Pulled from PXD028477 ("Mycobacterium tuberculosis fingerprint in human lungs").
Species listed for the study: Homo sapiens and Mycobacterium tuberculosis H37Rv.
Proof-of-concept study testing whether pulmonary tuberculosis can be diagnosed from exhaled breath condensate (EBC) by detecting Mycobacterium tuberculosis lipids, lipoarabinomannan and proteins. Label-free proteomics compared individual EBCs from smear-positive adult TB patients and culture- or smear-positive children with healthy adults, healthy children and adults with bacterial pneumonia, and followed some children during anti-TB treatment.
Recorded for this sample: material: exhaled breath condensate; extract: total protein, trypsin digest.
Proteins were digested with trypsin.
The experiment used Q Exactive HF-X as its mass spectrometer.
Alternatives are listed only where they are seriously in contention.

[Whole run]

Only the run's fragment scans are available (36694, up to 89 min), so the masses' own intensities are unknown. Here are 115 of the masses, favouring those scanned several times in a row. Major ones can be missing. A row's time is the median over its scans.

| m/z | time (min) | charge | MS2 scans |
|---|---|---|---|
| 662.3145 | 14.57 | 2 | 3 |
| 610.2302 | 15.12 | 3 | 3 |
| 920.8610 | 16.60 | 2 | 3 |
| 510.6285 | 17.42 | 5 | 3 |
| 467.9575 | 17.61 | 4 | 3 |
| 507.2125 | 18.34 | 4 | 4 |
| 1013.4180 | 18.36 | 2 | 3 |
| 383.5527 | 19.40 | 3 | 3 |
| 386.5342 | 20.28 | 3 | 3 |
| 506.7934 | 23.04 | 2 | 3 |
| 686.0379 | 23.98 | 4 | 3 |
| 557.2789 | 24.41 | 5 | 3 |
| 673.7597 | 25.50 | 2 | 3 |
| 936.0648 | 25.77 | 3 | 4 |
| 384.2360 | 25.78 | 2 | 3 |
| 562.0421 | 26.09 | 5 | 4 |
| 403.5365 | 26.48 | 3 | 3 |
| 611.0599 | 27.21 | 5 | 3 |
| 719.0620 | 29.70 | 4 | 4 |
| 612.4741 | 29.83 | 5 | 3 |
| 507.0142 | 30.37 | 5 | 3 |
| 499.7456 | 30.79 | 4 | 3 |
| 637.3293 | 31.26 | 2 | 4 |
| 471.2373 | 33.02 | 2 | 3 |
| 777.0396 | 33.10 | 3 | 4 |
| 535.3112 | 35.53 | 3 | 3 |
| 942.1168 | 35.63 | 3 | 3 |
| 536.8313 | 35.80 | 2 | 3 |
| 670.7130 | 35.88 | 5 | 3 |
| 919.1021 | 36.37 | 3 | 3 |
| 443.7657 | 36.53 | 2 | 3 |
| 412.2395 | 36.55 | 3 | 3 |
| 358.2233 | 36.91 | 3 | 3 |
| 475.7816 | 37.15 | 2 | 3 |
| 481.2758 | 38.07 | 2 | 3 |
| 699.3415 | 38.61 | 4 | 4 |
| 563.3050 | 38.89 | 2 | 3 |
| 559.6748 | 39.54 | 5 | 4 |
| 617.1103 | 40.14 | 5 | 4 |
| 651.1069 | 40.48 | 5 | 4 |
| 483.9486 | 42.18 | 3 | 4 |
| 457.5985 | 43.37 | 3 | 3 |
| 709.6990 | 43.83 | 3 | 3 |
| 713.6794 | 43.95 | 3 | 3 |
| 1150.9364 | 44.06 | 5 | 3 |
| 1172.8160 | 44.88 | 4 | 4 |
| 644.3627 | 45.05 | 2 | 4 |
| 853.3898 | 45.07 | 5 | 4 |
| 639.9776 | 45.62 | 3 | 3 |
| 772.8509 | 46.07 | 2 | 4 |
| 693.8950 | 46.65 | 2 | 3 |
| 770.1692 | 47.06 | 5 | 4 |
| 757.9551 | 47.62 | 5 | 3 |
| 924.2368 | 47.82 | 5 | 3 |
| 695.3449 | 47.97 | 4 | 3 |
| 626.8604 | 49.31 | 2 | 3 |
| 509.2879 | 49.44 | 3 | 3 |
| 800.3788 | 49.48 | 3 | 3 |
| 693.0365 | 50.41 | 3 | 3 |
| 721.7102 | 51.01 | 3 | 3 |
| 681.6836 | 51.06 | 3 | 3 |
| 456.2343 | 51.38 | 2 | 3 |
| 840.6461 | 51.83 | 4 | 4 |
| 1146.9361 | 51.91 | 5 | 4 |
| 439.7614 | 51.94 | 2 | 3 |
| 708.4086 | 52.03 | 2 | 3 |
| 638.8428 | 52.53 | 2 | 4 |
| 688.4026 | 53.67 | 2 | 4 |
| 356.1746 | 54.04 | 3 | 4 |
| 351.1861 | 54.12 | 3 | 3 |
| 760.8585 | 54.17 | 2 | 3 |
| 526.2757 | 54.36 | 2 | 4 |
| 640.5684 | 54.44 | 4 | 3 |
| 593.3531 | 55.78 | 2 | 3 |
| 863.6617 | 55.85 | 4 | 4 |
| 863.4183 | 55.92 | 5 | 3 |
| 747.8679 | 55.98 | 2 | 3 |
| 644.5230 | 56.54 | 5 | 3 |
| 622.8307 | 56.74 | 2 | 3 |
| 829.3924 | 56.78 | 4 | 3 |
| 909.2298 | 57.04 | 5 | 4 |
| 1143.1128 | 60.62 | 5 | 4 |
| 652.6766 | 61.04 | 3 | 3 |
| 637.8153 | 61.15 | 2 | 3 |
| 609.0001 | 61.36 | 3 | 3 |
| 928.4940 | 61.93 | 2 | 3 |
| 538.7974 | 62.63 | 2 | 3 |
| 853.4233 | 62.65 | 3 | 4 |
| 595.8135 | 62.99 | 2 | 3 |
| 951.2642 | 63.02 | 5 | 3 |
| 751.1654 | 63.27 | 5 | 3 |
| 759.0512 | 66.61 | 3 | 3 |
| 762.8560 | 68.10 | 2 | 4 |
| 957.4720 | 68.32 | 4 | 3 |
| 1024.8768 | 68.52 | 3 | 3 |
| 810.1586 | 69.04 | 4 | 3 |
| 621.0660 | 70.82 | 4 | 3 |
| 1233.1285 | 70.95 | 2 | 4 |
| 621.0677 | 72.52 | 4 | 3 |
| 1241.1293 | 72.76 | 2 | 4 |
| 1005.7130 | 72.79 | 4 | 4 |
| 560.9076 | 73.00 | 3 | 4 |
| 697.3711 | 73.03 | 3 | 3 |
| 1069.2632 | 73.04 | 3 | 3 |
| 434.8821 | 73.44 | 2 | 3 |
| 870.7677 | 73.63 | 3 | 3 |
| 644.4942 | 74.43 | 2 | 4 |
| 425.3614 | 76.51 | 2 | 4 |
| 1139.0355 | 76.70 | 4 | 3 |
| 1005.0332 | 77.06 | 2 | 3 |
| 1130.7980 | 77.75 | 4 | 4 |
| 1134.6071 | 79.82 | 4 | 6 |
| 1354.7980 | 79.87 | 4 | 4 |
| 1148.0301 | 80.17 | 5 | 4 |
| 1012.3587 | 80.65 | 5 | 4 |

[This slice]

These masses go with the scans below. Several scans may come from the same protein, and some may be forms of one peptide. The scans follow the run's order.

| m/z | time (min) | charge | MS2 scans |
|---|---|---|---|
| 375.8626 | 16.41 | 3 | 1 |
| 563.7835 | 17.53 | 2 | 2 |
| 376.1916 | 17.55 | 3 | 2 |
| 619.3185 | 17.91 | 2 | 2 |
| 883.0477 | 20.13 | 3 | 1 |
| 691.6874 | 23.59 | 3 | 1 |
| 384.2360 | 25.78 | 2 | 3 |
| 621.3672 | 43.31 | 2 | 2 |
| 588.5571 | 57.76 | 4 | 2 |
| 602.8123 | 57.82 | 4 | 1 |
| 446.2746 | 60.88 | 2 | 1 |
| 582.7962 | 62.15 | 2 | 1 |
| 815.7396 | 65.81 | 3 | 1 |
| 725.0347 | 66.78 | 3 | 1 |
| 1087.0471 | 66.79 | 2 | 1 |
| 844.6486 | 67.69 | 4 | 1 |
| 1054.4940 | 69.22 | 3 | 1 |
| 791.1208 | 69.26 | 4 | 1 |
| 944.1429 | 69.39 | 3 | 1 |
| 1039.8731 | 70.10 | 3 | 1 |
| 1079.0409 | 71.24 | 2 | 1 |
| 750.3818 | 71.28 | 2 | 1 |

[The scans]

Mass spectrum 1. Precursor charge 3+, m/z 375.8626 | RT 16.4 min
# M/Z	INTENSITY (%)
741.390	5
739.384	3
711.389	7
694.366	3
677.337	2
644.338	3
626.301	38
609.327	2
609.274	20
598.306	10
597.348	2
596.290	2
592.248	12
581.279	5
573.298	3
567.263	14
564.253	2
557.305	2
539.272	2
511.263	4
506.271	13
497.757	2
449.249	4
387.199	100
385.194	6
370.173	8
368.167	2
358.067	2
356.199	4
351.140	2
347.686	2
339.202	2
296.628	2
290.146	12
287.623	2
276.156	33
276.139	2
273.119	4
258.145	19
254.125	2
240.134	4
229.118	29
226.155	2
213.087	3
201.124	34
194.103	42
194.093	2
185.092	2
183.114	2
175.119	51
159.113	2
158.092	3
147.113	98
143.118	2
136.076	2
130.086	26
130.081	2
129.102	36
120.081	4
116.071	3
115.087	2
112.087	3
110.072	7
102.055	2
Rank 1: NNRPSGIPDR
Probability correct: 99%
Other candidates: none in contention
Protein: Immunoglobulin lambda variable 3-19 (IGLV3-19, P01714)
Annotation: 112.09 Imm-R-NH3, 158.09 y1-NH3, 175.12 y1, 185.09 PS internal, 194.10 y3++, 213.09 PD internal, 240.13 SGI-H2O internal, 258.15 SGI internal, 273.12 y2-NH3, 276.14 b5-H2O++, 290.15 y2, 368.17 b3-NH3, 370.17 y3-NH3, 385.19 b3, 387.20 y3, 449.25 y8++, 497.76 y9-NH3++, 506.27 y9++, 557.31 y5, 598.31 a6, 609.27 b6-NH3, 626.30 b6, 644.34 y6, 711.39 a7, 739.38 b7, 741.39 y7

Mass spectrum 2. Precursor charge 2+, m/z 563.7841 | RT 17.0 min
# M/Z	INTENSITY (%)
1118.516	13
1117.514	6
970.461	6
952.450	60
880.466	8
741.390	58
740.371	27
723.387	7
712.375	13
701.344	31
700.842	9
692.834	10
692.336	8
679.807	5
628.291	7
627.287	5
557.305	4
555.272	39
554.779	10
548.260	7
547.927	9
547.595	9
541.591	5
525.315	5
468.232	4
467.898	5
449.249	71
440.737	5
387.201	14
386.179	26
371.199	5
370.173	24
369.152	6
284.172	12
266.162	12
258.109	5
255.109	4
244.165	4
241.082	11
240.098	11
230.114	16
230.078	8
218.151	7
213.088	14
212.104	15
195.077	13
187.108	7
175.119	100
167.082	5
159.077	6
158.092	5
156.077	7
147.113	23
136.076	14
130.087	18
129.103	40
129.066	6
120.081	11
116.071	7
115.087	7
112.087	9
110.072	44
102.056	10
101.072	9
Relative to scan 1, the neutral mass is about 0.99 Da heavier. Recurring here: that scan's y1, y3, y5, y7 and y8++. Moved by the same mass: scan 1's b3 to 386.18, b6 to 627.29, b7 to 740.37.
Rank 1: NN[+0.9840]RPSGIPDR
Probability correct: 95%
Other candidates: none in contention
Protein: Immunoglobulin lambda variable 3-19 (IGLV3-19, P01714)
Annotation: 112.09 Imm-R-NH3, 158.09 y1-NH3, 175.12 y1, 213.09 PD internal, 230.08 b2, 369.15 b3-NH3, 370.17 y3-NH3, 371.20 y7++, 386.18 b3, 387.20 y3, 440.74 y8-NH3++, 449.25 y8++, 554.78 prec-H2O++, 555.27 prec-NH3++, 557.31 y5, 627.29 b6, 712.38 a7, 723.39 y7-H2O, 740.37 b7, 741.39 y7, 880.47 y8-NH3, 952.45 b9

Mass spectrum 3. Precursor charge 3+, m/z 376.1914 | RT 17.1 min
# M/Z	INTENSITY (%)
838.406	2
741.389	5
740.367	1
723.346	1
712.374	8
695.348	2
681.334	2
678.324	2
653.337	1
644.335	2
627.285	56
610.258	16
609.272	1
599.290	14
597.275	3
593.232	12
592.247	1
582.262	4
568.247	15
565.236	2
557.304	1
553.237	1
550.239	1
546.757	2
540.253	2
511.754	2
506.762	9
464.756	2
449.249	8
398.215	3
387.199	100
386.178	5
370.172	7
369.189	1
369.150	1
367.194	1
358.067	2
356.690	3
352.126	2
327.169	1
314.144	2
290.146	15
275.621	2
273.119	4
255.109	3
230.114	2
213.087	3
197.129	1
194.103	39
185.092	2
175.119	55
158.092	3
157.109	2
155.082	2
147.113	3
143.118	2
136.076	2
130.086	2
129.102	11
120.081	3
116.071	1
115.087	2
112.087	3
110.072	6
Same neutral mass as scan 2, at another charge and at about the same time. The peaks in common include that scan's b3, b6, b7, y1, y3, y5, y7 and y8++.
Rank 1: NN[+0.9840]RPSGIPDR
Probability correct: 95%
Other candidates: none in contention
Protein: Immunoglobulin lambda variable 3-19 (IGLV3-19, P01714)
Annotation: 112.09 Imm-R-NH3, 157.11 y1-H2O, 158.09 y1-NH3, 175.12 y1, 185.09 PS internal, 194.10 y3++, 213.09 PD internal, 273.12 y2-NH3, 290.15 y2, 314.14 b6++, 369.15 b3-NH3, 369.19 y3-H2O, 370.17 y3-NH3, 386.18 b3, 387.20 y3, 398.22 RPSG internal, 449.25 y8++, 506.76 y9++, 553.24 b5-NH3, 557.30 y5, 599.29 a6, 609.27 b6-H2O, 610.26 b6-NH3, 627.29 b6, 644.34 y6, 712.37 a7, 723.35 b7-NH3, 740.37 b7, 741.39 y7

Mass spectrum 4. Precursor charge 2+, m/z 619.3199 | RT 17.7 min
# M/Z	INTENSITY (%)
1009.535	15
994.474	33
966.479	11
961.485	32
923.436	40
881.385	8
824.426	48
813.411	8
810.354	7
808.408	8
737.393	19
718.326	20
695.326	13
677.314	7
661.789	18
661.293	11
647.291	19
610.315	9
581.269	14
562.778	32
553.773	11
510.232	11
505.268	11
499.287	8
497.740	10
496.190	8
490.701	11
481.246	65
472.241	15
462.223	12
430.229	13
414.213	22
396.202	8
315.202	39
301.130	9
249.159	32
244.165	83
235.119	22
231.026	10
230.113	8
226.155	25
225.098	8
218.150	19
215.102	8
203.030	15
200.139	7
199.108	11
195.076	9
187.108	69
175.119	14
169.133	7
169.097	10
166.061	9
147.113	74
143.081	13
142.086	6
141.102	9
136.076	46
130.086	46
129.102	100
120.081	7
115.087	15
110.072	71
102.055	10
Rank 1: IYHSH[+57.0215]IDAPK
Probability correct: 90%
Other candidates: none in contention
Protein: Ceruloplasmin (CP, P00450)
Annotation: 110.07 Imm-H, 129.10 y1-H2O, 130.09 y1-NH3, 136.08 Imm-Y, 141.10 AP-CO internal, 147.11 y1, 169.10 AP internal, 225.10 HS internal, 226.16 y2-H2O, 244.17 y2, 249.16 a2, 301.13 YH internal, 315.20 y3, 396.20 b3-H2O, 414.21 b3, 430.23 y4, 462.22 b7++, 472.24 y8-H2O++, 481.25 y8++, 497.74 b8++, 510.23 SH[+57.0215]ID internal, 553.77 y9-H2O++, 562.78 y9++, 610.32 prec-H2O++, 677.31 b5-H2O, 695.33 b5, 737.39 y6, 808.41 b6, 824.43 y7, 923.44 b7, 961.49 y8, 966.48 a8, 994.47 b8

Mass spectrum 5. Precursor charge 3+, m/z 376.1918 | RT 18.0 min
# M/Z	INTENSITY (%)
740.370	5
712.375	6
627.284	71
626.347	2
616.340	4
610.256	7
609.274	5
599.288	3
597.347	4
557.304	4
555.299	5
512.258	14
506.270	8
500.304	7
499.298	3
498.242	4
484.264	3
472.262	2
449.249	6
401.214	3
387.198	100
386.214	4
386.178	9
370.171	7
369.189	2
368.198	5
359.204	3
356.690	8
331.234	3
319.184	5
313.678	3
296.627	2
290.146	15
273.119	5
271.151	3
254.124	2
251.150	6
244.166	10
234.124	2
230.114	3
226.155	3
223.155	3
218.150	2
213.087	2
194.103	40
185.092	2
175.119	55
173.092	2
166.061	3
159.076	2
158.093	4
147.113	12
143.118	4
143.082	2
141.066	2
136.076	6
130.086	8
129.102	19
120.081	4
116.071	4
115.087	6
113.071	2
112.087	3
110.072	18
Same neutral mass as scan 2, in a different charge state. A modification may sit on another residue here, which would move the fragments between the two sites. Recurring here: scan 2's b3, b6, b7, y1, y3, y5 and y8++.
Rank 1: N[+0.9840]NRPSGIPDR
Probability correct: 95%
Other candidates: NN[+0.9840]RPSGIPDR (confidence 5%)
The doubt is over which residue is modified.
Protein: Immunoglobulin lambda variable 3-19 (IGLV3-19, P01714)
Annotation, taking the likeliest candidate: 112.09 Imm-R-NH3, 158.09 y1-NH3, 175.12 y1, 185.09 PS internal, 194.10 y3++, 213.09 PD internal, 271.15 NR internal, 273.12 y2-NH3, 290.15 y2, 369.19 y3-H2O, 370.17 y3-NH3, 386.18 b3, 387.20 y3, 449.25 y8++, 506.27 y9++, 557.30 y5, 599.29 a6, 609.27 b6-H2O, 610.26 b6-NH3, 627.28 b6, 712.38 a7, 740.37 b7

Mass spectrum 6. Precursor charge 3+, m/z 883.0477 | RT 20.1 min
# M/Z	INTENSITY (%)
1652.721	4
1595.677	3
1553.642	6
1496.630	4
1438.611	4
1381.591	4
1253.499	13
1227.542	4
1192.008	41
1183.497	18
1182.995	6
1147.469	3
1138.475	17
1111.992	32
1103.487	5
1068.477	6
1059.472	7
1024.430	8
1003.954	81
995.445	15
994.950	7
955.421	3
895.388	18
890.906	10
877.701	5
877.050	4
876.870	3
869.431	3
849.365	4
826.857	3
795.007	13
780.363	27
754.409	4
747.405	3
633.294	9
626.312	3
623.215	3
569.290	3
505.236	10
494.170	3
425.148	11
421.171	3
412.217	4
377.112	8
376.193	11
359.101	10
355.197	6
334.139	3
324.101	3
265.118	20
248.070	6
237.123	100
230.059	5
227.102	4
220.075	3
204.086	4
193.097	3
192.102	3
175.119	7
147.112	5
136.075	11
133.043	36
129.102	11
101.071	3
Rank 1: TYC[+57.0215]SEPEKVDK[+57.0215]DNEDFQESNR
Probability correct: 65%
Other candidates: something else (confidence 35%)
Protein: Ceruloplasmin (CP, P00450), if the peptide is right
Annotation: 101.07 Imm-Q, 133.04 Imm-C(cam), 136.08 Imm-Y, 175.12 y1, 220.08 C[+57.0215]S-CO internal, 227.10 EP internal, 230.06 C[+57.0215]S-H2O internal, 237.12 a2, 248.07 C[+57.0215]S internal, 265.12 b2, 324.10 YC[+57.0215] internal, 355.20 PEK internal, 359.10 C[+57.0215]SE-H2O internal, 376.19 y3, 377.11 C[+57.0215]SE internal, 425.15 b3, 494.17 b4-H2O, 505.24 y4, 569.29 PEKVD internal, 623.22 b5-H2O, 633.29 y5, 754.41 PEKVDK[+57.0215] internal, 780.36 y6, 795.01 y19+++, 826.86 y13++, 849.37 y20+++, 876.87 b14++, 890.91 y14++, 895.39 y7, 955.42 y15++, 994.95 y16-H2O++, 995.45 y16-NH3++, 1003.95 y16++, 1024.43 y8, 1059.47 y17-H2O++, 1068.48 y17++, 1103.49 y18-NH3++, 1111.99 y18++, 1138.48 y9, 1183.00 y19-H2O++, 1183.50 y19-NH3++, 1192.01 y19++, 1253.50 y10, 1438.61 y11, 1553.64 y12, 1652.72 y13

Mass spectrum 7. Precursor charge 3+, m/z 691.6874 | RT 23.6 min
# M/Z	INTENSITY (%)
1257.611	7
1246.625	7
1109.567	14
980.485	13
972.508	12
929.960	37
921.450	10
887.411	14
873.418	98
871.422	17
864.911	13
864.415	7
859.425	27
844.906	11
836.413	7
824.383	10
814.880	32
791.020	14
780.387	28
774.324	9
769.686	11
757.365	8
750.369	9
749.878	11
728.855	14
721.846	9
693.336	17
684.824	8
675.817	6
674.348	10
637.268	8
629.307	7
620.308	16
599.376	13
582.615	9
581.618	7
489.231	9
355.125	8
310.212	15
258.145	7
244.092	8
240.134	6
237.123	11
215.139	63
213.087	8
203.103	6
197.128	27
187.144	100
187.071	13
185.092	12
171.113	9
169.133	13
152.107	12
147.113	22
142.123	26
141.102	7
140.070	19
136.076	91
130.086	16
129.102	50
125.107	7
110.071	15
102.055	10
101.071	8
Rank 1: no confident match

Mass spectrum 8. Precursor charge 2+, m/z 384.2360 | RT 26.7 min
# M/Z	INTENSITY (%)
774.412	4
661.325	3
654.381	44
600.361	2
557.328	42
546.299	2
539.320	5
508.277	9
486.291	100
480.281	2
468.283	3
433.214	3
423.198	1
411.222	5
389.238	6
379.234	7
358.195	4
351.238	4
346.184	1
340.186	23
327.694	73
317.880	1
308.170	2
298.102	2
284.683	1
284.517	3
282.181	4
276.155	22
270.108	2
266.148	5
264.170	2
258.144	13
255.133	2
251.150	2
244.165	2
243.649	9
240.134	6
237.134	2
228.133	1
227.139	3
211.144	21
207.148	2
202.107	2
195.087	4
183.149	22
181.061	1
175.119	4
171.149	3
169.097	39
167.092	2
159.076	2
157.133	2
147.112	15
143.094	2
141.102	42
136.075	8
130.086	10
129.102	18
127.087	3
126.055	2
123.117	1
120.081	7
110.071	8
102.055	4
Rank 1: LPAPELK
Probability correct: 99%
Other candidates: none in contention
Protein: Uncharacterized protein C18orf63 (C18orf63, Q68DL7)
Annotation: 102.06 Imm-E, 129.10 y1-H2O, 130.09 y1-NH3, 141.10 PA-CO internal, 147.11 y1, 169.10 PA internal, 183.15 a2, 211.14 b2, 243.65 y4++, 264.17 b3-H2O, 266.15 PAP internal, 282.18 b3, 327.69 y6++, 340.19 PEL internal, 351.24 a4, 379.23 b4, 389.24 y3, 411.22 APEL internal, 468.28 y4-H2O, 480.28 a5, 486.29 y4, 508.28 b5, 539.32 y5-H2O, 557.33 y5, 654.38 y6
Likely co-fragmented peptide: ALGHLDLSGNR, 3+, precursor 384.87. Ions: 175.12 y1, 346.18 y3, 433.21 y4, 546.30 y5, 661.33 y6, 774.41 y7

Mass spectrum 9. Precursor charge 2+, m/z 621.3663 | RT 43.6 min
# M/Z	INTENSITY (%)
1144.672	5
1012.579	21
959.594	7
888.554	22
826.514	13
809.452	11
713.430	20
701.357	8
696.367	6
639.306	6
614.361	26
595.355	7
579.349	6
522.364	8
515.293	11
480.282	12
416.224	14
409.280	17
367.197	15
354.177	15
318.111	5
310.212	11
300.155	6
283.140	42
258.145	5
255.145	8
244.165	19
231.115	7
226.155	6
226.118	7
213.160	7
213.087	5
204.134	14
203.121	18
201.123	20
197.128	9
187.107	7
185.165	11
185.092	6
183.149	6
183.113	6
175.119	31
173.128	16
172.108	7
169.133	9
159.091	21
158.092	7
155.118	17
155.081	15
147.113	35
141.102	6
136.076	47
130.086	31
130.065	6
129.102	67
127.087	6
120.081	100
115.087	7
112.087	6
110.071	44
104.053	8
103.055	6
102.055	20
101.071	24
Rank 1: PGQAPVLVIYGK
Probability correct: 99%
Other candidates: none in contention
Protein: Immunoglobulin lambda variable 3-19 (IGLV3-19, P01714)
Annotation: 101.07 Imm-Q, 127.09 a2, 129.10 y1-H2O, 130.09 y1-NH3, 136.08 Imm-Y, 147.11 y1, 155.08 b2, 187.11 y2-NH3, 204.13 y2, 255.15 a3, 283.14 b3, 310.21 PVL internal, 354.18 b4, 367.20 y3, 409.28 PVLV internal, 480.28 y4, 522.36 PVLVI internal, 579.35 y5, 888.55 y8, 959.59 y9, 1144.67 y11

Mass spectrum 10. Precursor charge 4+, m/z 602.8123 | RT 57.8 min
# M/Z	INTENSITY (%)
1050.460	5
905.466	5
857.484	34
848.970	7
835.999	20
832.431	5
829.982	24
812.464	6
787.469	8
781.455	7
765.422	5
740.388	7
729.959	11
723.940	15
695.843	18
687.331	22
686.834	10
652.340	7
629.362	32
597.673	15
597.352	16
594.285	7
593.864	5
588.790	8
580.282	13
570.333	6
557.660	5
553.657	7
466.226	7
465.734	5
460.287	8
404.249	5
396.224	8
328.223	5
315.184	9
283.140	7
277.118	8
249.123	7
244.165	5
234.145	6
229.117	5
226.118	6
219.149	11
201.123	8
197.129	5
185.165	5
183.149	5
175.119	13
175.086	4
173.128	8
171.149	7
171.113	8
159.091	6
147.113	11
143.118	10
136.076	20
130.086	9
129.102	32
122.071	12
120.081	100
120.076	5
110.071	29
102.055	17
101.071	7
Rank 1: QLVHH[+57.0215]FEIDVDIFEPQGISK
Probability correct: 15%
Other candidates: QLVH[+57.0215]HFEIDVDIFEPQGISK (confidence 15%); something else (confidence 70%)
The doubt is over which residue is modified.
Protein: Inter-alpha-trypsin inhibitor heavy chain H1 (ITIH1, P19827), if the peptide is right
Annotation, taking the likeliest candidate: 101.07 a1, 102.06 Imm-E, 110.07 Imm-H, 120.08 Imm-F, 129.10 y1-H2O, 130.09 y1-NH3, 143.12 GI-CO internal, 147.11 y1, 171.11 GI internal, 173.13 IS-CO internal, 201.12 IS internal, 226.12 PQ internal, 229.12 ID internal, 234.15 y2, 249.12 FE-CO internal, 277.12 FE internal, 283.14 PQG internal, 315.18 y6++, 396.22 PQGI internal, 404.25 y4, 465.73 b7-H2O++, 466.23 b7-NH3++, 580.28 b9-NH3++, 588.79 b9++, 629.36 y6, 686.83 b11-H2O++, 687.33 b11-NH3++, 695.84 b11++, 740.39 y7-H2O, 905.47 y8

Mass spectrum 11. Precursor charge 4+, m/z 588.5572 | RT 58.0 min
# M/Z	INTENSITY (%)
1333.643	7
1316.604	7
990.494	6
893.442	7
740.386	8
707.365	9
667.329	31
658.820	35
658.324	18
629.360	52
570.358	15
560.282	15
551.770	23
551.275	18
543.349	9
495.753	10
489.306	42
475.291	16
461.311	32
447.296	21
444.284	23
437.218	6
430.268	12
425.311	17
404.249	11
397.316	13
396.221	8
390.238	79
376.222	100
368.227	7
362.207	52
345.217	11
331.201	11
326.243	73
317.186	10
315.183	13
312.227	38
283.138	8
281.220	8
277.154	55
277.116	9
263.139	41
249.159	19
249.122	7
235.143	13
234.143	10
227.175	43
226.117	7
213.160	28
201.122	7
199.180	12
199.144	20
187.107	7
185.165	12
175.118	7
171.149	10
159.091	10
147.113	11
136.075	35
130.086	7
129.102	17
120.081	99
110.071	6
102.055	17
Rank 1: QLVHHFEIDVDIFEPQGISK
Probability correct: 90%
Other candidates: none in contention
Protein: Inter-alpha-trypsin inhibitor heavy chain H1 (ITIH1, P19827)
Annotation: 102.06 Imm-E, 110.07 Imm-H, 120.08 Imm-F, 129.10 y1-H2O, 130.09 y1-NH3, 147.11 y1, 234.14 y2, 283.14 PQG internal, 315.18 y6++, 396.22 PQGI internal, 404.25 y4, 437.22 b7-H2O++, 551.28 b9-H2O++, 551.77 b9-NH3++, 560.28 b9++, 629.36 y6, 658.32 b11-H2O++, 658.82 b11-NH3++, 667.33 b11++, 740.39 y7-H2O, 1333.64 b11

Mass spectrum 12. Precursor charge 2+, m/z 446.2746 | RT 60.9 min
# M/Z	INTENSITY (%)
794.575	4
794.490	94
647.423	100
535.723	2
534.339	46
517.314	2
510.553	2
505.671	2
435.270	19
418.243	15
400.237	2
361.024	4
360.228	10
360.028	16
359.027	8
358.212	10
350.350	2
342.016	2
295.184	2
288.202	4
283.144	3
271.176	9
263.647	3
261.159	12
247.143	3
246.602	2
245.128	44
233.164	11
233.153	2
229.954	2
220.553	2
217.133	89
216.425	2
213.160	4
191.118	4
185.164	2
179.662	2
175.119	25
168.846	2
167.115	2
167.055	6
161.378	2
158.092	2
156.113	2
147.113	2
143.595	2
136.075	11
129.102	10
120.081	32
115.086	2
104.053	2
Rank 1: PFLVFIR
Probability correct: 99%
Other candidates: none in contention
Protein: Antithrombin-III (SERPINC1, P01008)
Annotation: 120.08 Imm-F, 158.09 y1-NH3, 175.12 y1, 185.16 LV-CO internal, 213.16 LV internal, 217.13 a2, 233.16 FL-CO internal, 245.13 b2, 247.14 VF internal, 261.16 FL internal, 271.18 y2-NH3, 288.20 y2, 358.21 b3, 360.23 FLV internal, 418.24 y3-NH3, 435.27 y3, 517.31 y4-NH3, 534.34 y4, 647.42 y5, 794.49 y6

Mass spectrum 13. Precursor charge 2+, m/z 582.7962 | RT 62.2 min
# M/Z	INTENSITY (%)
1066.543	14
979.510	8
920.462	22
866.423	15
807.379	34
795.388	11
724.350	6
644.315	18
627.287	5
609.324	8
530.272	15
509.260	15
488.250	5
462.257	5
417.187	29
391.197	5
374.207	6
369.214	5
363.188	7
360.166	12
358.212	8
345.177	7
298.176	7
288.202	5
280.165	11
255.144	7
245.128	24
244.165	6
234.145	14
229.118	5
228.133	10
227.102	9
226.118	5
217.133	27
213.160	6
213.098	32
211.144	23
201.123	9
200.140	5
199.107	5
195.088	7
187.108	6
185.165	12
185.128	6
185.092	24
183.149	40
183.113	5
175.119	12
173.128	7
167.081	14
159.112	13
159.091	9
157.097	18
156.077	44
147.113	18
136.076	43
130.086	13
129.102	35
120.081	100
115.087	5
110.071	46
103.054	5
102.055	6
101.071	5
Rank 1: FPLYNLGFGH
Probability correct: 99%
Other candidates: none in contention
Protein: Inter-alpha-trypsin inhibitor heavy chain H1 (ITIH1, P19827)
Annotation: 110.07 Imm-H, 120.08 Imm-F, 136.08 Imm-Y, 156.08 y1, 183.15 PL-CO internal, 195.09 y2-H2O, 200.14 NL-CO internal, 211.14 PL internal, 213.10 y2, 217.13 a2, 228.13 NL internal, 245.13 b2, 358.21 b3, 360.17 y3, 374.21 PLY internal, 391.20 LYN internal, 417.19 y4, 488.25 PLYN internal, 509.26 y9++, 530.27 y5, 627.29 y6-NH3, 644.32 y6, 807.38 y7, 920.46 y8

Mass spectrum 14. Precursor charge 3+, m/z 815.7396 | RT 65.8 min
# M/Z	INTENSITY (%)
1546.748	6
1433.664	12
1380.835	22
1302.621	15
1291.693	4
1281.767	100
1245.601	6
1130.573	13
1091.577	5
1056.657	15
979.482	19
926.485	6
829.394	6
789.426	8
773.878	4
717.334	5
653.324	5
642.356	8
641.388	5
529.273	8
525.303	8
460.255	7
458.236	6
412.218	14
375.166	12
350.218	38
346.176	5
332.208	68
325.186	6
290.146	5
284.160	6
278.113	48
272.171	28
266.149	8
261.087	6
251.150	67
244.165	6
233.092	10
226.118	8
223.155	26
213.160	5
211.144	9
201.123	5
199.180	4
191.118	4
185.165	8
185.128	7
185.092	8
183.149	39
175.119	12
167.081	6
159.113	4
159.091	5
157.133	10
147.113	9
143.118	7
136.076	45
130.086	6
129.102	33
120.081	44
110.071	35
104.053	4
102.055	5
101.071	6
Rank 1: YNPIPSVQLMGN[+0.9840]GFHFLAGEPR
Probability correct: 99%
Other candidates: none in contention
Protein: Complement component C6 (C6, P13671)
Annotation: 101.07 Imm-Q, 102.06 Imm-E, 104.05 Imm-M, 110.07 Imm-H, 120.08 Imm-F, 136.08 Imm-Y, 175.12 y1, 261.09 b2-NH3, 266.15 PSV-H2O internal, 272.17 y2, 278.11 b2, 284.16 PSV internal, 325.19 NPI internal, 375.17 b3, 412.22 PSVQ internal, 458.24 y4, 525.30 PSVQL internal, 529.27 y5, 642.36 y6, 717.33 y13++, 773.88 y14++, 789.43 y7, 829.39 y15-NH3++, 926.49 y8, 979.48 y18++, 1130.57 y10, 1245.60 y11, 1302.62 y12, 1433.66 y13, 1546.75 y14

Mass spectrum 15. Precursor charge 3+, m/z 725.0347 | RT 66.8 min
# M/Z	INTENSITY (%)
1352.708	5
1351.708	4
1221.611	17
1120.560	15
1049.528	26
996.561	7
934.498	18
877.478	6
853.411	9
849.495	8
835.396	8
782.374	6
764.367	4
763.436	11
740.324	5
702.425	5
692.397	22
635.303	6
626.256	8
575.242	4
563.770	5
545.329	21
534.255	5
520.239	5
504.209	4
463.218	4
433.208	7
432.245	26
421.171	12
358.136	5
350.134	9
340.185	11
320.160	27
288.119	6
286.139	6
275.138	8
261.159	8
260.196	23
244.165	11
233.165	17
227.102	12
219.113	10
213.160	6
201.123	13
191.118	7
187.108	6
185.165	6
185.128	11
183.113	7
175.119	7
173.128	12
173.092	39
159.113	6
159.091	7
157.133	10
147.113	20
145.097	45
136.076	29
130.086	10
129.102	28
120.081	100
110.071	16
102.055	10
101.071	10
Rank 1: TAFISDFAVTADGNAFIGDIK
Probability correct: 99%
Other candidates: none in contention
Protein: Inter-alpha-trypsin inhibitor heavy chain H1 (ITIH1, P19827)
Annotation: 120.08 Imm-F, 129.10 y1-H2O, 130.09 y1-NH3, 145.10 a2, 147.11 y1, 173.09 b2, 173.13 IS-CO internal, 183.11 IS-H2O internal, 191.12 AF-CO internal, 201.12 IS internal, 219.11 AF internal, 233.17 FI-CO internal, 260.20 y2, 261.16 FI internal, 286.14 IGD internal, 288.12 TAD internal, 320.16 b3, 350.13 SDF internal, 358.14 ADGN internal, 421.17 SDFA internal, 432.25 y4, 433.21 DFAV internal, 463.22 FISD internal, 545.33 y5, 635.30 b6, 692.40 y6, 763.44 y7, 764.37 b7-H2O, 782.37 b7, 835.40 b8-H2O, 853.41 b8, 877.48 y8, 934.50 y9, 1049.53 y10, 1120.56 y11, 1221.61 y12

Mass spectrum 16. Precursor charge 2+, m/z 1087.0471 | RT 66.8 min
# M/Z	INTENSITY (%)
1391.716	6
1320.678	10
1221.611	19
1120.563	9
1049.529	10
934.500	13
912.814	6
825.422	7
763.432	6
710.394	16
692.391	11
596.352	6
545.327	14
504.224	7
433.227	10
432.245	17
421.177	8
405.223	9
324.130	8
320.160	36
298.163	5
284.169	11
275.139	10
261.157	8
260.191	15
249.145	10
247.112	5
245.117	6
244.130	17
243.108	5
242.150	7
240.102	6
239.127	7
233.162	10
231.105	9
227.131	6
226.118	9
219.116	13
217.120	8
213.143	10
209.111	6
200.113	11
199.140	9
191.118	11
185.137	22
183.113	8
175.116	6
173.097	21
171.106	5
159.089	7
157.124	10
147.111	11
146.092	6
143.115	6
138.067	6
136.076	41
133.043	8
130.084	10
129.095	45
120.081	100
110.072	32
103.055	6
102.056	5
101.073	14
The same neutral mass as scan 15, in a different charge state and at about the same time. Shared peaks include scan 15's y4, y5, y6, y7, y9, y10, y11 and y12.
Rank 1: TAFISDFAVTADGNAFIGDIK
Probability correct: 99%
Other candidates: none in contention
Protein: Inter-alpha-trypsin inhibitor heavy chain H1 (ITIH1, P19827)
Annotation: 120.08 Imm-F, 130.08 y1-NH3, 147.11 y1, 243.11 GNA internal, 320.16 b3, 432.25 y4, 545.33 y5, 692.39 y6, 763.43 y7, 934.50 y9, 1049.53 y10, 1120.56 y11, 1221.61 y12, 1320.68 y13, 1391.72 y14

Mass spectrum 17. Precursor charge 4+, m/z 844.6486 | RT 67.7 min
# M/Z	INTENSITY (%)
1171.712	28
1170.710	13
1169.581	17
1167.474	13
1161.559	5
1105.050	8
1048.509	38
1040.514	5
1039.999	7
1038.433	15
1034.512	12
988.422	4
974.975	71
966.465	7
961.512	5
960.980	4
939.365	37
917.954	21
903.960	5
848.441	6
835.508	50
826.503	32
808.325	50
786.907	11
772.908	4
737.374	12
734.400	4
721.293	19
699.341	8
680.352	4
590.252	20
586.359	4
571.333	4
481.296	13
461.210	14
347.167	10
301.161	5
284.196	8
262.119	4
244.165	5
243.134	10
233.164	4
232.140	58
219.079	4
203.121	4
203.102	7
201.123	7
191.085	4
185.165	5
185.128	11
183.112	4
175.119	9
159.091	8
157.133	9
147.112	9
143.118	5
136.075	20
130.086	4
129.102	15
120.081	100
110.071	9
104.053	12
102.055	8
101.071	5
Rank 1: GRFPLYNLGFGHNVDFNFLEVMSMENN[+0.9840]GR
Probability correct: 99%
Other candidates: none in contention
Protein: Inter-alpha-trypsin inhibitor heavy chain H1 (ITIH1, P19827)
Annotation: 102.06 Imm-E, 104.05 Imm-M, 110.07 Imm-H, 120.08 Imm-F, 136.08 Imm-Y, 175.12 y1, 191.09 MS-CO internal, 219.08 MS internal, 232.14 y2, 243.13 LE internal, 262.12 FN internal, 347.17 y3, 461.21 y4, 571.33 b5, 590.25 y5, 680.35 b12++, 699.34 b18+++, 721.29 y6, 734.40 b6, 737.37 b13++, 786.91 b14++, 808.33 y7, 848.44 b7, 917.95 b16++, 939.37 y8, 966.47 b17-NH3++, 974.98 b17++, 1038.43 y9, 1040.00 b18-NH3++, 1048.51 b18++, 1105.05 b19++, 1167.47 y10, 1169.58 b20++

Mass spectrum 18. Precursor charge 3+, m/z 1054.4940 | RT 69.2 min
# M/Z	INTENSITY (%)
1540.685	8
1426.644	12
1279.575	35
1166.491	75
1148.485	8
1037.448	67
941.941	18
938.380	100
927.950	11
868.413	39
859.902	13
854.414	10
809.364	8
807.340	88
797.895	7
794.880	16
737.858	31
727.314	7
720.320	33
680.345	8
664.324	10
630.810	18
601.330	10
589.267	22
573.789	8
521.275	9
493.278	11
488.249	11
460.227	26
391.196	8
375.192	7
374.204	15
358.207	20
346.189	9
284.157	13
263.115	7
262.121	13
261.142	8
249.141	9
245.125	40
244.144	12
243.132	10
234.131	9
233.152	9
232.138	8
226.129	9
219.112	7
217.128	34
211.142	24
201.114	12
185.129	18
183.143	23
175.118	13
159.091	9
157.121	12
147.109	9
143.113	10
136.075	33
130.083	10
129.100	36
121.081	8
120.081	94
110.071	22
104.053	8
Rank 1: FPLYNLGFGHNVDFNFLEVMSMENNGR
Probability correct: 99%
Other candidates: none in contention
Protein: Inter-alpha-trypsin inhibitor heavy chain H1 (ITIH1, P19827)
Annotation: 104.05 Imm-M, 110.07 Imm-H, 120.08 Imm-F, 136.08 Imm-Y, 175.12 y1, 211.14 PL internal, 232.14 y2, 243.13 LE internal, 245.13 b2, 374.20 PLY internal, 391.20 LYN internal, 460.23 y4, 488.25 PLYN internal, 493.28 a4, 521.28 b4, 573.79 b10++, 589.27 y5, 601.33 PLYNL internal, 630.81 b11++, 680.35 b12++, 737.86 b13++, 807.34 y7, 859.90 b15-NH3++, 868.41 b15++, 938.38 y8, 941.94 b16++, 1037.45 y9, 1148.49 y10-H2O, 1166.49 y10, 1279.58 y11, 1426.64 y12, 1540.69 y13

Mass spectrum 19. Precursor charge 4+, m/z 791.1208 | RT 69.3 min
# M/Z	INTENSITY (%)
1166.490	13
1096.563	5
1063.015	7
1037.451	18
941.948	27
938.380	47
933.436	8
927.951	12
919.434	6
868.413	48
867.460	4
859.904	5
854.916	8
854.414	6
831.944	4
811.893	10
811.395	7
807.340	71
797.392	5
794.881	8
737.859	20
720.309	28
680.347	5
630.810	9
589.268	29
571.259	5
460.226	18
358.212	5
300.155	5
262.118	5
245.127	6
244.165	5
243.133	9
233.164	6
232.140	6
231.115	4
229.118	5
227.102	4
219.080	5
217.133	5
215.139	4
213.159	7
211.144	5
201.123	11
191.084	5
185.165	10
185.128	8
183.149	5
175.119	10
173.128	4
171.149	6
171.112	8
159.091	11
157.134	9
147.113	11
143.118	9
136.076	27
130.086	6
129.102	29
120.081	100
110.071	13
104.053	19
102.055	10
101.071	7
The same neutral mass as scan 18, in a different charge state and at about the same time. Shared peaks include scan 18's y1, y2, y4, y5, y7, y8, y9 and y10.
Rank 1: FPLYNLGFGHNVDFNFLEVMSMENNGR
Probability correct: 99%
Other candidates: none in contention
Protein: Inter-alpha-trypsin inhibitor heavy chain H1 (ITIH1, P19827)
Annotation: 102.06 Imm-E, 104.05 Imm-M, 110.07 Imm-H, 120.08 Imm-F, 136.08 Imm-Y, 143.12 LG-CO internal, 171.11 LG internal, 175.12 y1, 183.15 PL-CO internal, 191.08 MS-CO internal, 201.12 EV-CO internal, 211.14 PL internal, 215.14 LE-CO internal, 217.13 a2, 219.08 MS internal, 229.12 EV internal, 231.12 VM internal, 232.14 y2, 243.13 LE internal, 245.13 b2, 262.12 FN internal, 358.21 b3, 460.23 y4, 571.26 y5-H2O, 589.27 y5, 630.81 b11++, 680.35 b12++, 720.31 y6, 737.86 b13++, 807.34 y7, 811.40 b14++, 811.89 b14++ isotope, 859.90 b15-NH3++, 868.41 b15++, 933.44 b16-NH3++, 938.38 y8, 941.95 b16++, 1037.45 y9, 1063.02 b18++, 1166.49 y10

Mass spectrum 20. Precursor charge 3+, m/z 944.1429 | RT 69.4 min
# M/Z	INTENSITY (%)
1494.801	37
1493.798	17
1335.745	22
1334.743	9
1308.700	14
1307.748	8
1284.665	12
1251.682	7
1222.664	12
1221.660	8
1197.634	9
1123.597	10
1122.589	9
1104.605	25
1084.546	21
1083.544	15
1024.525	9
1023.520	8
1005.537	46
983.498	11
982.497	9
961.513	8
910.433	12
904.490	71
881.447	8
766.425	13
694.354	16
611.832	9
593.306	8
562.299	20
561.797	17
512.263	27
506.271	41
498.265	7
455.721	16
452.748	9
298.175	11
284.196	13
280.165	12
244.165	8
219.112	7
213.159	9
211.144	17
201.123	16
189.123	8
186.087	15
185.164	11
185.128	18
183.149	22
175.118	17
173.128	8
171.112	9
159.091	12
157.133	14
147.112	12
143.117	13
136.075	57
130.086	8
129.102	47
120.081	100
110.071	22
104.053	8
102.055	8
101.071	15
Rank 1: ANLSSQALQMSLDYGFVTPLTSMSIR
Probability correct: 90%
Other candidates: none in contention
Protein: Inter-alpha-trypsin inhibitor heavy chain H1 (ITIH1, P19827)
Annotation: 101.07 Imm-Q, 104.05 Imm-M, 120.08 Imm-F, 136.08 Imm-Y, 175.12 y1, 186.09 b2, 280.17 VTP-H2O internal, 298.18 VTP internal, 452.75 y8++, 506.27 y4, 593.31 y5, 694.35 y6, 904.49 y8, 1005.54 y9, 1104.61 y10, 1251.68 y11, 1308.70 y12

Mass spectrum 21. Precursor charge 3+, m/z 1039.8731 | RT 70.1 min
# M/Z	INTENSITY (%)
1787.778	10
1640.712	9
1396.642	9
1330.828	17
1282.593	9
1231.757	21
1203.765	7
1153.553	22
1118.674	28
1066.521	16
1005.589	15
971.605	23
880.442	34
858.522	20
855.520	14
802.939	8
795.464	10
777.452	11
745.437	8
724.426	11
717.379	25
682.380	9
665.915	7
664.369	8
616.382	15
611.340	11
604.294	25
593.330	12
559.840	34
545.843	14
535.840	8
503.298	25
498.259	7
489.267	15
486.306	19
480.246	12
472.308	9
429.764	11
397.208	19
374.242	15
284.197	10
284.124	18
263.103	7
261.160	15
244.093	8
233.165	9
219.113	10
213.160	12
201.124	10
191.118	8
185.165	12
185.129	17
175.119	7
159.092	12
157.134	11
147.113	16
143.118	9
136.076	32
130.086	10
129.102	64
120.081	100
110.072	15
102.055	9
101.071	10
Rank 1: RKLEFALLFLVFDENESWYLDDNIK
Probability correct: 99%
Other candidates: none in contention
Protein: Ceruloplasmin (CP, P00450)
Annotation: 102.06 Imm-E, 120.08 Imm-F, 129.10 y1-H2O, 130.09 y1-NH3, 136.08 Imm-Y, 147.11 y1, 157.13 AL-CO internal, 159.09 Imm-W, 185.13 AL internal, 185.17 LV-CO internal, 191.12 FA-CO internal, 213.16 LV internal, 219.11 FA internal, 233.17 LF-CO internal, 244.09 EN internal, 261.16 LF internal, 263.10 FD internal, 374.24 y3, 429.76 b7++, 486.31 b8++, 489.27 y4, 559.84 b9++, 604.29 y5, 616.38 b10++, 665.92 b11++, 717.38 y6, 745.44 b6, 858.52 b7, 880.44 y7, 971.61 b8, 1066.52 y8, 1118.67 b9, 1153.55 y9, 1203.77 a10, 1231.76 b10, 1282.59 y10, 1330.83 b11, 1396.64 y11, 1640.71 y13, 1787.78 y14

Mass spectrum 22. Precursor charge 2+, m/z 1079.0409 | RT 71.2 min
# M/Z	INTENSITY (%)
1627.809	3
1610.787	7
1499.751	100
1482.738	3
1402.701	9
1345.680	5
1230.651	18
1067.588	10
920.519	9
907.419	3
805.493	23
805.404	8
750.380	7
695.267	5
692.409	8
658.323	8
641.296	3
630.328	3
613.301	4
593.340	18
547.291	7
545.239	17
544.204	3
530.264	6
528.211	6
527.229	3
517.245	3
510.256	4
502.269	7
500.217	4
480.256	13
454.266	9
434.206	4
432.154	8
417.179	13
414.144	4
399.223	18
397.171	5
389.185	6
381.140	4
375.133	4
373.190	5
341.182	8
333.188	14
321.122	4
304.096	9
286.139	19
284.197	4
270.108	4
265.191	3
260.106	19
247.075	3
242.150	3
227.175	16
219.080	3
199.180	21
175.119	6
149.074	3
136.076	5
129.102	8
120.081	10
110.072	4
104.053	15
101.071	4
Rank 1: ILGDMQPGDYFDLVLFGTR
Probability correct: 99%
Other candidates: none in contention
Protein: Inter-alpha-trypsin inhibitor heavy chain H1 (ITIH1, P19827)
Annotation: 101.07 Imm-Q, 104.05 Imm-M, 120.08 Imm-F, 136.08 Imm-Y, 175.12 y1, 199.18 a2, 219.08 DM-CO internal, 227.18 b2, 247.08 DM internal, 260.11 MQ internal, 270.11 PGD internal, 284.20 b3, 286.14 LGD internal, 304.10 GDM internal, 333.19 y3, 375.13 DMQ internal, 399.22 b4, 417.18 LGDM internal, 432.15 GDMQ internal, 480.26 y4, 502.27 a5, 530.26 b5, 593.34 y5, 630.33 a6, 641.30 b6-NH3, 658.32 b6, 692.41 y6, 695.27 PGDYFD internal, 750.38 y13++, 805.40 y14-H2O++, 805.49 y7, 920.52 y8, 1067.59 y9, 1230.65 y10, 1345.68 y11, 1402.70 y12, 1482.74 y13-NH3, 1499.75 y13, 1610.79 y14-NH3, 1627.81 y14

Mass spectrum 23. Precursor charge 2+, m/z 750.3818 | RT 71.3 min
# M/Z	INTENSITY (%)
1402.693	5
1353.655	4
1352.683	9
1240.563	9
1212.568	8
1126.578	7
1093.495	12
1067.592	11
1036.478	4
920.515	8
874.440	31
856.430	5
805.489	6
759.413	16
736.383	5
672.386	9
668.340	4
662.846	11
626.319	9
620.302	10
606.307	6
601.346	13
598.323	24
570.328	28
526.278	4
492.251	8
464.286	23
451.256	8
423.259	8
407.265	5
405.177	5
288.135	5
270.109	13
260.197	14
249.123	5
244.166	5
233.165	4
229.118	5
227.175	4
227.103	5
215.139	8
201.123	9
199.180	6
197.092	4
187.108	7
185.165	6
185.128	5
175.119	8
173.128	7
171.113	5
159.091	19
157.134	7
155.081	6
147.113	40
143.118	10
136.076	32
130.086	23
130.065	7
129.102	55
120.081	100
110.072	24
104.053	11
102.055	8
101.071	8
Against scan 22, the neutral mass is about 657.32 Da lighter. Shared peaks include that scan's y1, y7, y8, y9 and y12.
Rank 1: PGDYFDLVLFGTR
Probability correct: 85%
Other candidates: something else (confidence 15%)
Protein: Inter-alpha-trypsin inhibitor heavy chain H1 (ITIH1, P19827)
Annotation: 120.08 Imm-F, 136.08 Imm-Y, 155.08 b2, 175.12 y1, 270.11 b3, 805.49 y7, 920.52 y8, 1067.59 y9, 1402.69 y12

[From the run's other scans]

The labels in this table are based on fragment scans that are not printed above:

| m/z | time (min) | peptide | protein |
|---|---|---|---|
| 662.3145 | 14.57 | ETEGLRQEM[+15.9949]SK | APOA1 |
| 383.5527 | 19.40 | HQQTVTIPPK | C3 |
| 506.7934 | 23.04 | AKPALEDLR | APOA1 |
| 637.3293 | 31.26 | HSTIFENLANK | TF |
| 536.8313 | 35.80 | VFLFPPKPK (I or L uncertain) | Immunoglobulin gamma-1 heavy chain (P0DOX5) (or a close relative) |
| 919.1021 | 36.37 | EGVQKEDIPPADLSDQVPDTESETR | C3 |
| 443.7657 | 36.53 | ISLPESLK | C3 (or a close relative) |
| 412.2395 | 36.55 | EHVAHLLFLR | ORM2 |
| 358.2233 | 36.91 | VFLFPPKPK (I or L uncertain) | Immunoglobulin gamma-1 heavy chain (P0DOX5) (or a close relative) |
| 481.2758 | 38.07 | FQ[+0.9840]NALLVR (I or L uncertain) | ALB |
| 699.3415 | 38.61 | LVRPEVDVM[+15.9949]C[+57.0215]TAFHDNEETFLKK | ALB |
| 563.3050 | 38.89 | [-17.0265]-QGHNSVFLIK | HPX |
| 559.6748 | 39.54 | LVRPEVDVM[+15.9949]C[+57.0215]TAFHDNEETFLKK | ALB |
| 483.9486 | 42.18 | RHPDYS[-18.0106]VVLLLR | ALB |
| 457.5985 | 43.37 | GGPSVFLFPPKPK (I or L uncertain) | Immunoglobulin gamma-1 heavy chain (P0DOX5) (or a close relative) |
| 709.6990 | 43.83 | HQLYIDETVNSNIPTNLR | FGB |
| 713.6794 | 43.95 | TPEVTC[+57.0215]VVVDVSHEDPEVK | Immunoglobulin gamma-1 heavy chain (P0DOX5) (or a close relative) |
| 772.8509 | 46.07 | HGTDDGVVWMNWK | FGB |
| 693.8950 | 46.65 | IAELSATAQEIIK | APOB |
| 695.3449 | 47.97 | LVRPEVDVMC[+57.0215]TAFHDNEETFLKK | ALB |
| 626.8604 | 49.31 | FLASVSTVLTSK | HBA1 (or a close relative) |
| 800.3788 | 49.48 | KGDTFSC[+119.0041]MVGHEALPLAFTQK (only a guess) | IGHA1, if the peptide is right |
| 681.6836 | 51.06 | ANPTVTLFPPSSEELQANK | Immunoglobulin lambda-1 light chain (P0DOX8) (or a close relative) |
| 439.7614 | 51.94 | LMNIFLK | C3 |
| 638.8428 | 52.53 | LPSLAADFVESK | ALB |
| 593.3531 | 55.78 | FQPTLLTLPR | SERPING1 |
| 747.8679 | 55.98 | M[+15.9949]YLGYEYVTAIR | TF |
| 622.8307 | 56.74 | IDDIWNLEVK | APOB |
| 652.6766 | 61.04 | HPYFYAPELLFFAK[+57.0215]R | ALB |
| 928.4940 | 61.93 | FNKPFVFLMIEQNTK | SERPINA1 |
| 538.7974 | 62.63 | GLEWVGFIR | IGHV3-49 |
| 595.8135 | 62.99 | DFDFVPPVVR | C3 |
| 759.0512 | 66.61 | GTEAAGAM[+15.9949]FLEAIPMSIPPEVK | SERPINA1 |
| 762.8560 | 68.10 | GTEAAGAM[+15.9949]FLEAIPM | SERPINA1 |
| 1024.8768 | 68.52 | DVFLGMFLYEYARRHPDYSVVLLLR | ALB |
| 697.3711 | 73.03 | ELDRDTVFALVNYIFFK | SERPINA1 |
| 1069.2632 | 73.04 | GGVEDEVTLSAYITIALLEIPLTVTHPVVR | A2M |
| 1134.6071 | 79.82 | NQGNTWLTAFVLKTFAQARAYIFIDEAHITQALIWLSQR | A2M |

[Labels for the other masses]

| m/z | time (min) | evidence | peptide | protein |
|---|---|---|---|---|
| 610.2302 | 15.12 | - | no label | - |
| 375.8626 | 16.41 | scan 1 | NNRPSGIPDR | IGLV3-19 |
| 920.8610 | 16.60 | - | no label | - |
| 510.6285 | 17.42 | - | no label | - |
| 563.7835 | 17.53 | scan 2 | NN[+0.9840]RPSGIPDR | IGLV3-19 |
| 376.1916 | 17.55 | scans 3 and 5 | NN[+0.9840]RPSGIPDR | IGLV3-19 |
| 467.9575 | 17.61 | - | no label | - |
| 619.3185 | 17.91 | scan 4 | IYHSH[+57.0215]IDAPK | CP |
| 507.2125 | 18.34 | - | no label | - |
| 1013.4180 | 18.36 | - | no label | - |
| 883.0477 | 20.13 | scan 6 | TYC[+57.0215]SEPEKVDK[+57.0215]DNEDFQESNR (uncertain) | CP, if the peptide is right |
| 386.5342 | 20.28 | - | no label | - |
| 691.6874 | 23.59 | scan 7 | no label | - |
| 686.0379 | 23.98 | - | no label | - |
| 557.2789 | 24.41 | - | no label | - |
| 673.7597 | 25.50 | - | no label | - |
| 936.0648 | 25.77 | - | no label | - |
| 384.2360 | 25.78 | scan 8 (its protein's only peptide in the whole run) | LPAPELK | C18orf63 (rests on one peptide) |
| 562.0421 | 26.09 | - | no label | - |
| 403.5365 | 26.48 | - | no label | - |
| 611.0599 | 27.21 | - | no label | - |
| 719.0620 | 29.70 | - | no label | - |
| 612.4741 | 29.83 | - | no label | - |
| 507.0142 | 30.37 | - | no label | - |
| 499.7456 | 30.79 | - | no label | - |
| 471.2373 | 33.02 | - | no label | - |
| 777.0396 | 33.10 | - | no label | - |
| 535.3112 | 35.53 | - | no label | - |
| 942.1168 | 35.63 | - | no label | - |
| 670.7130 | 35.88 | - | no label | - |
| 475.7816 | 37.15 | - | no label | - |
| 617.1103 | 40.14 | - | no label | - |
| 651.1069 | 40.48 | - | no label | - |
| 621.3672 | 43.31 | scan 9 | PGQAPVLVIYGK | IGLV3-19 |
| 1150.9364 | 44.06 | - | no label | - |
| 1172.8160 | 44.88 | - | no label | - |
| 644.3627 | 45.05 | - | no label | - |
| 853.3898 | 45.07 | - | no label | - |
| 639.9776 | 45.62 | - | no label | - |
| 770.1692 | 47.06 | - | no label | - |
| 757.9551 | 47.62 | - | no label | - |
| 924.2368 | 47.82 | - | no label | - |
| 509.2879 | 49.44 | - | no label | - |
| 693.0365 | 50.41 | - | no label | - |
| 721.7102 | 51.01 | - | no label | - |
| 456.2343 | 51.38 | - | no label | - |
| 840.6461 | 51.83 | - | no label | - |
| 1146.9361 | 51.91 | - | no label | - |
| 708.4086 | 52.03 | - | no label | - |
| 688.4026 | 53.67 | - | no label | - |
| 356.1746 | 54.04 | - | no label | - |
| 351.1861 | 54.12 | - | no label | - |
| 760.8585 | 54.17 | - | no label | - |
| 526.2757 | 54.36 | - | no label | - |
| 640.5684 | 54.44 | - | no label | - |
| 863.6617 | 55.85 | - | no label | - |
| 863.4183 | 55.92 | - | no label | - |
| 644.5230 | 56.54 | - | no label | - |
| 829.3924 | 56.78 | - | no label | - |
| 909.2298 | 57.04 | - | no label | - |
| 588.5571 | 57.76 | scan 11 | QLVHHFEIDVDIFEPQGISK | ITIH1 |
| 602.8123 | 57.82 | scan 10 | QLVHH[+57.0215]FEIDVDIFEPQGISK (only a guess) | ITIH1, if the peptide is right |
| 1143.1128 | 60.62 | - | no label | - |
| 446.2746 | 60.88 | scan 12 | PFLVFIR | SERPINC1 |
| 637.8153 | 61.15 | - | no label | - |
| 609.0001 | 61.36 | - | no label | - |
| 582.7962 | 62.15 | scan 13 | FPLYNLGFGH | ITIH1 |
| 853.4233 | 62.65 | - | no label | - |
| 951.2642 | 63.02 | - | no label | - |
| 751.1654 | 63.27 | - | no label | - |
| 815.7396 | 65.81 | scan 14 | YNPIPSVQLMGN[+0.9840]GFHFLAGEPR | C6 |
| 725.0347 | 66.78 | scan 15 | TAFISDFAVTADGNAFIGDIK | ITIH1 |
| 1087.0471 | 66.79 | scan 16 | TAFISDFAVTADGNAFIGDIK | ITIH1 |
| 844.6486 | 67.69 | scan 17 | GRFPLYNLGFGHNVDFNFLEVMSMENN[+0.9840]GR | ITIH1 |
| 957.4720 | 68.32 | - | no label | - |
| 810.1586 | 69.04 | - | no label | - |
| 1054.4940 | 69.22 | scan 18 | FPLYNLGFGHNVDFNFLEVMSMENNGR | ITIH1 |
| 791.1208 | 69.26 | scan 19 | FPLYNLGFGHNVDFNFLEVMSMENNGR | ITIH1 |
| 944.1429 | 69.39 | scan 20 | ANLSSQALQMSLDYGFVTPLTSMSIR | ITIH1 |
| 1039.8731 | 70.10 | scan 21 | RKLEFALLFLVFDENESWYLDDNIK | CP |
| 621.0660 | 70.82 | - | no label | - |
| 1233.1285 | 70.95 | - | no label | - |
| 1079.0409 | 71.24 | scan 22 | ILGDMQPGDYFDLVLFGTR | ITIH1 |
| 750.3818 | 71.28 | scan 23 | PGDYFDLVLFGTR | ITIH1 |
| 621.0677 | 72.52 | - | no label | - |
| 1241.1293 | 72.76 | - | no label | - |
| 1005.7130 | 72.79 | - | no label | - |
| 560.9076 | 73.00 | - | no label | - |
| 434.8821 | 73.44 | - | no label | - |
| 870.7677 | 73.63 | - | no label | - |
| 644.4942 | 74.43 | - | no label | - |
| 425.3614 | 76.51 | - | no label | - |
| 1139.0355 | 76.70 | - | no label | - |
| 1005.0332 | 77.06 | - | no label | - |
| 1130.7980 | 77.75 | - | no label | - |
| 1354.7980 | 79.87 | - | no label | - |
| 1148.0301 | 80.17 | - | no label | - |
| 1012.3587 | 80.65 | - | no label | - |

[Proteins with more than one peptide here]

- Scans 1, 2, 3, 5 and 9: 2 peptides of Immunoglobulin lambda variable 3-19 (IGLV3-19, P01714). These scans cover residues 58-79 of its 112 residues.
- Scans 4 and 21: 2 peptides of Ceruloplasmin (CP, P00450). These scans cover residues 178-187 and 912-936 of its 1065 residues. Scan 6 may belong here too.
- Scans 11, 13, 15, 16, 17, 18, 19, 20, 22 and 23: 8 peptides of Inter-alpha-trypsin inhibitor heavy chain H1 (ITIH1, P19827). These scans cover residues 94-114, 185-204, 318-336, 426-454 and 587-612 of its 911 residues. Scan 10 may belong here too.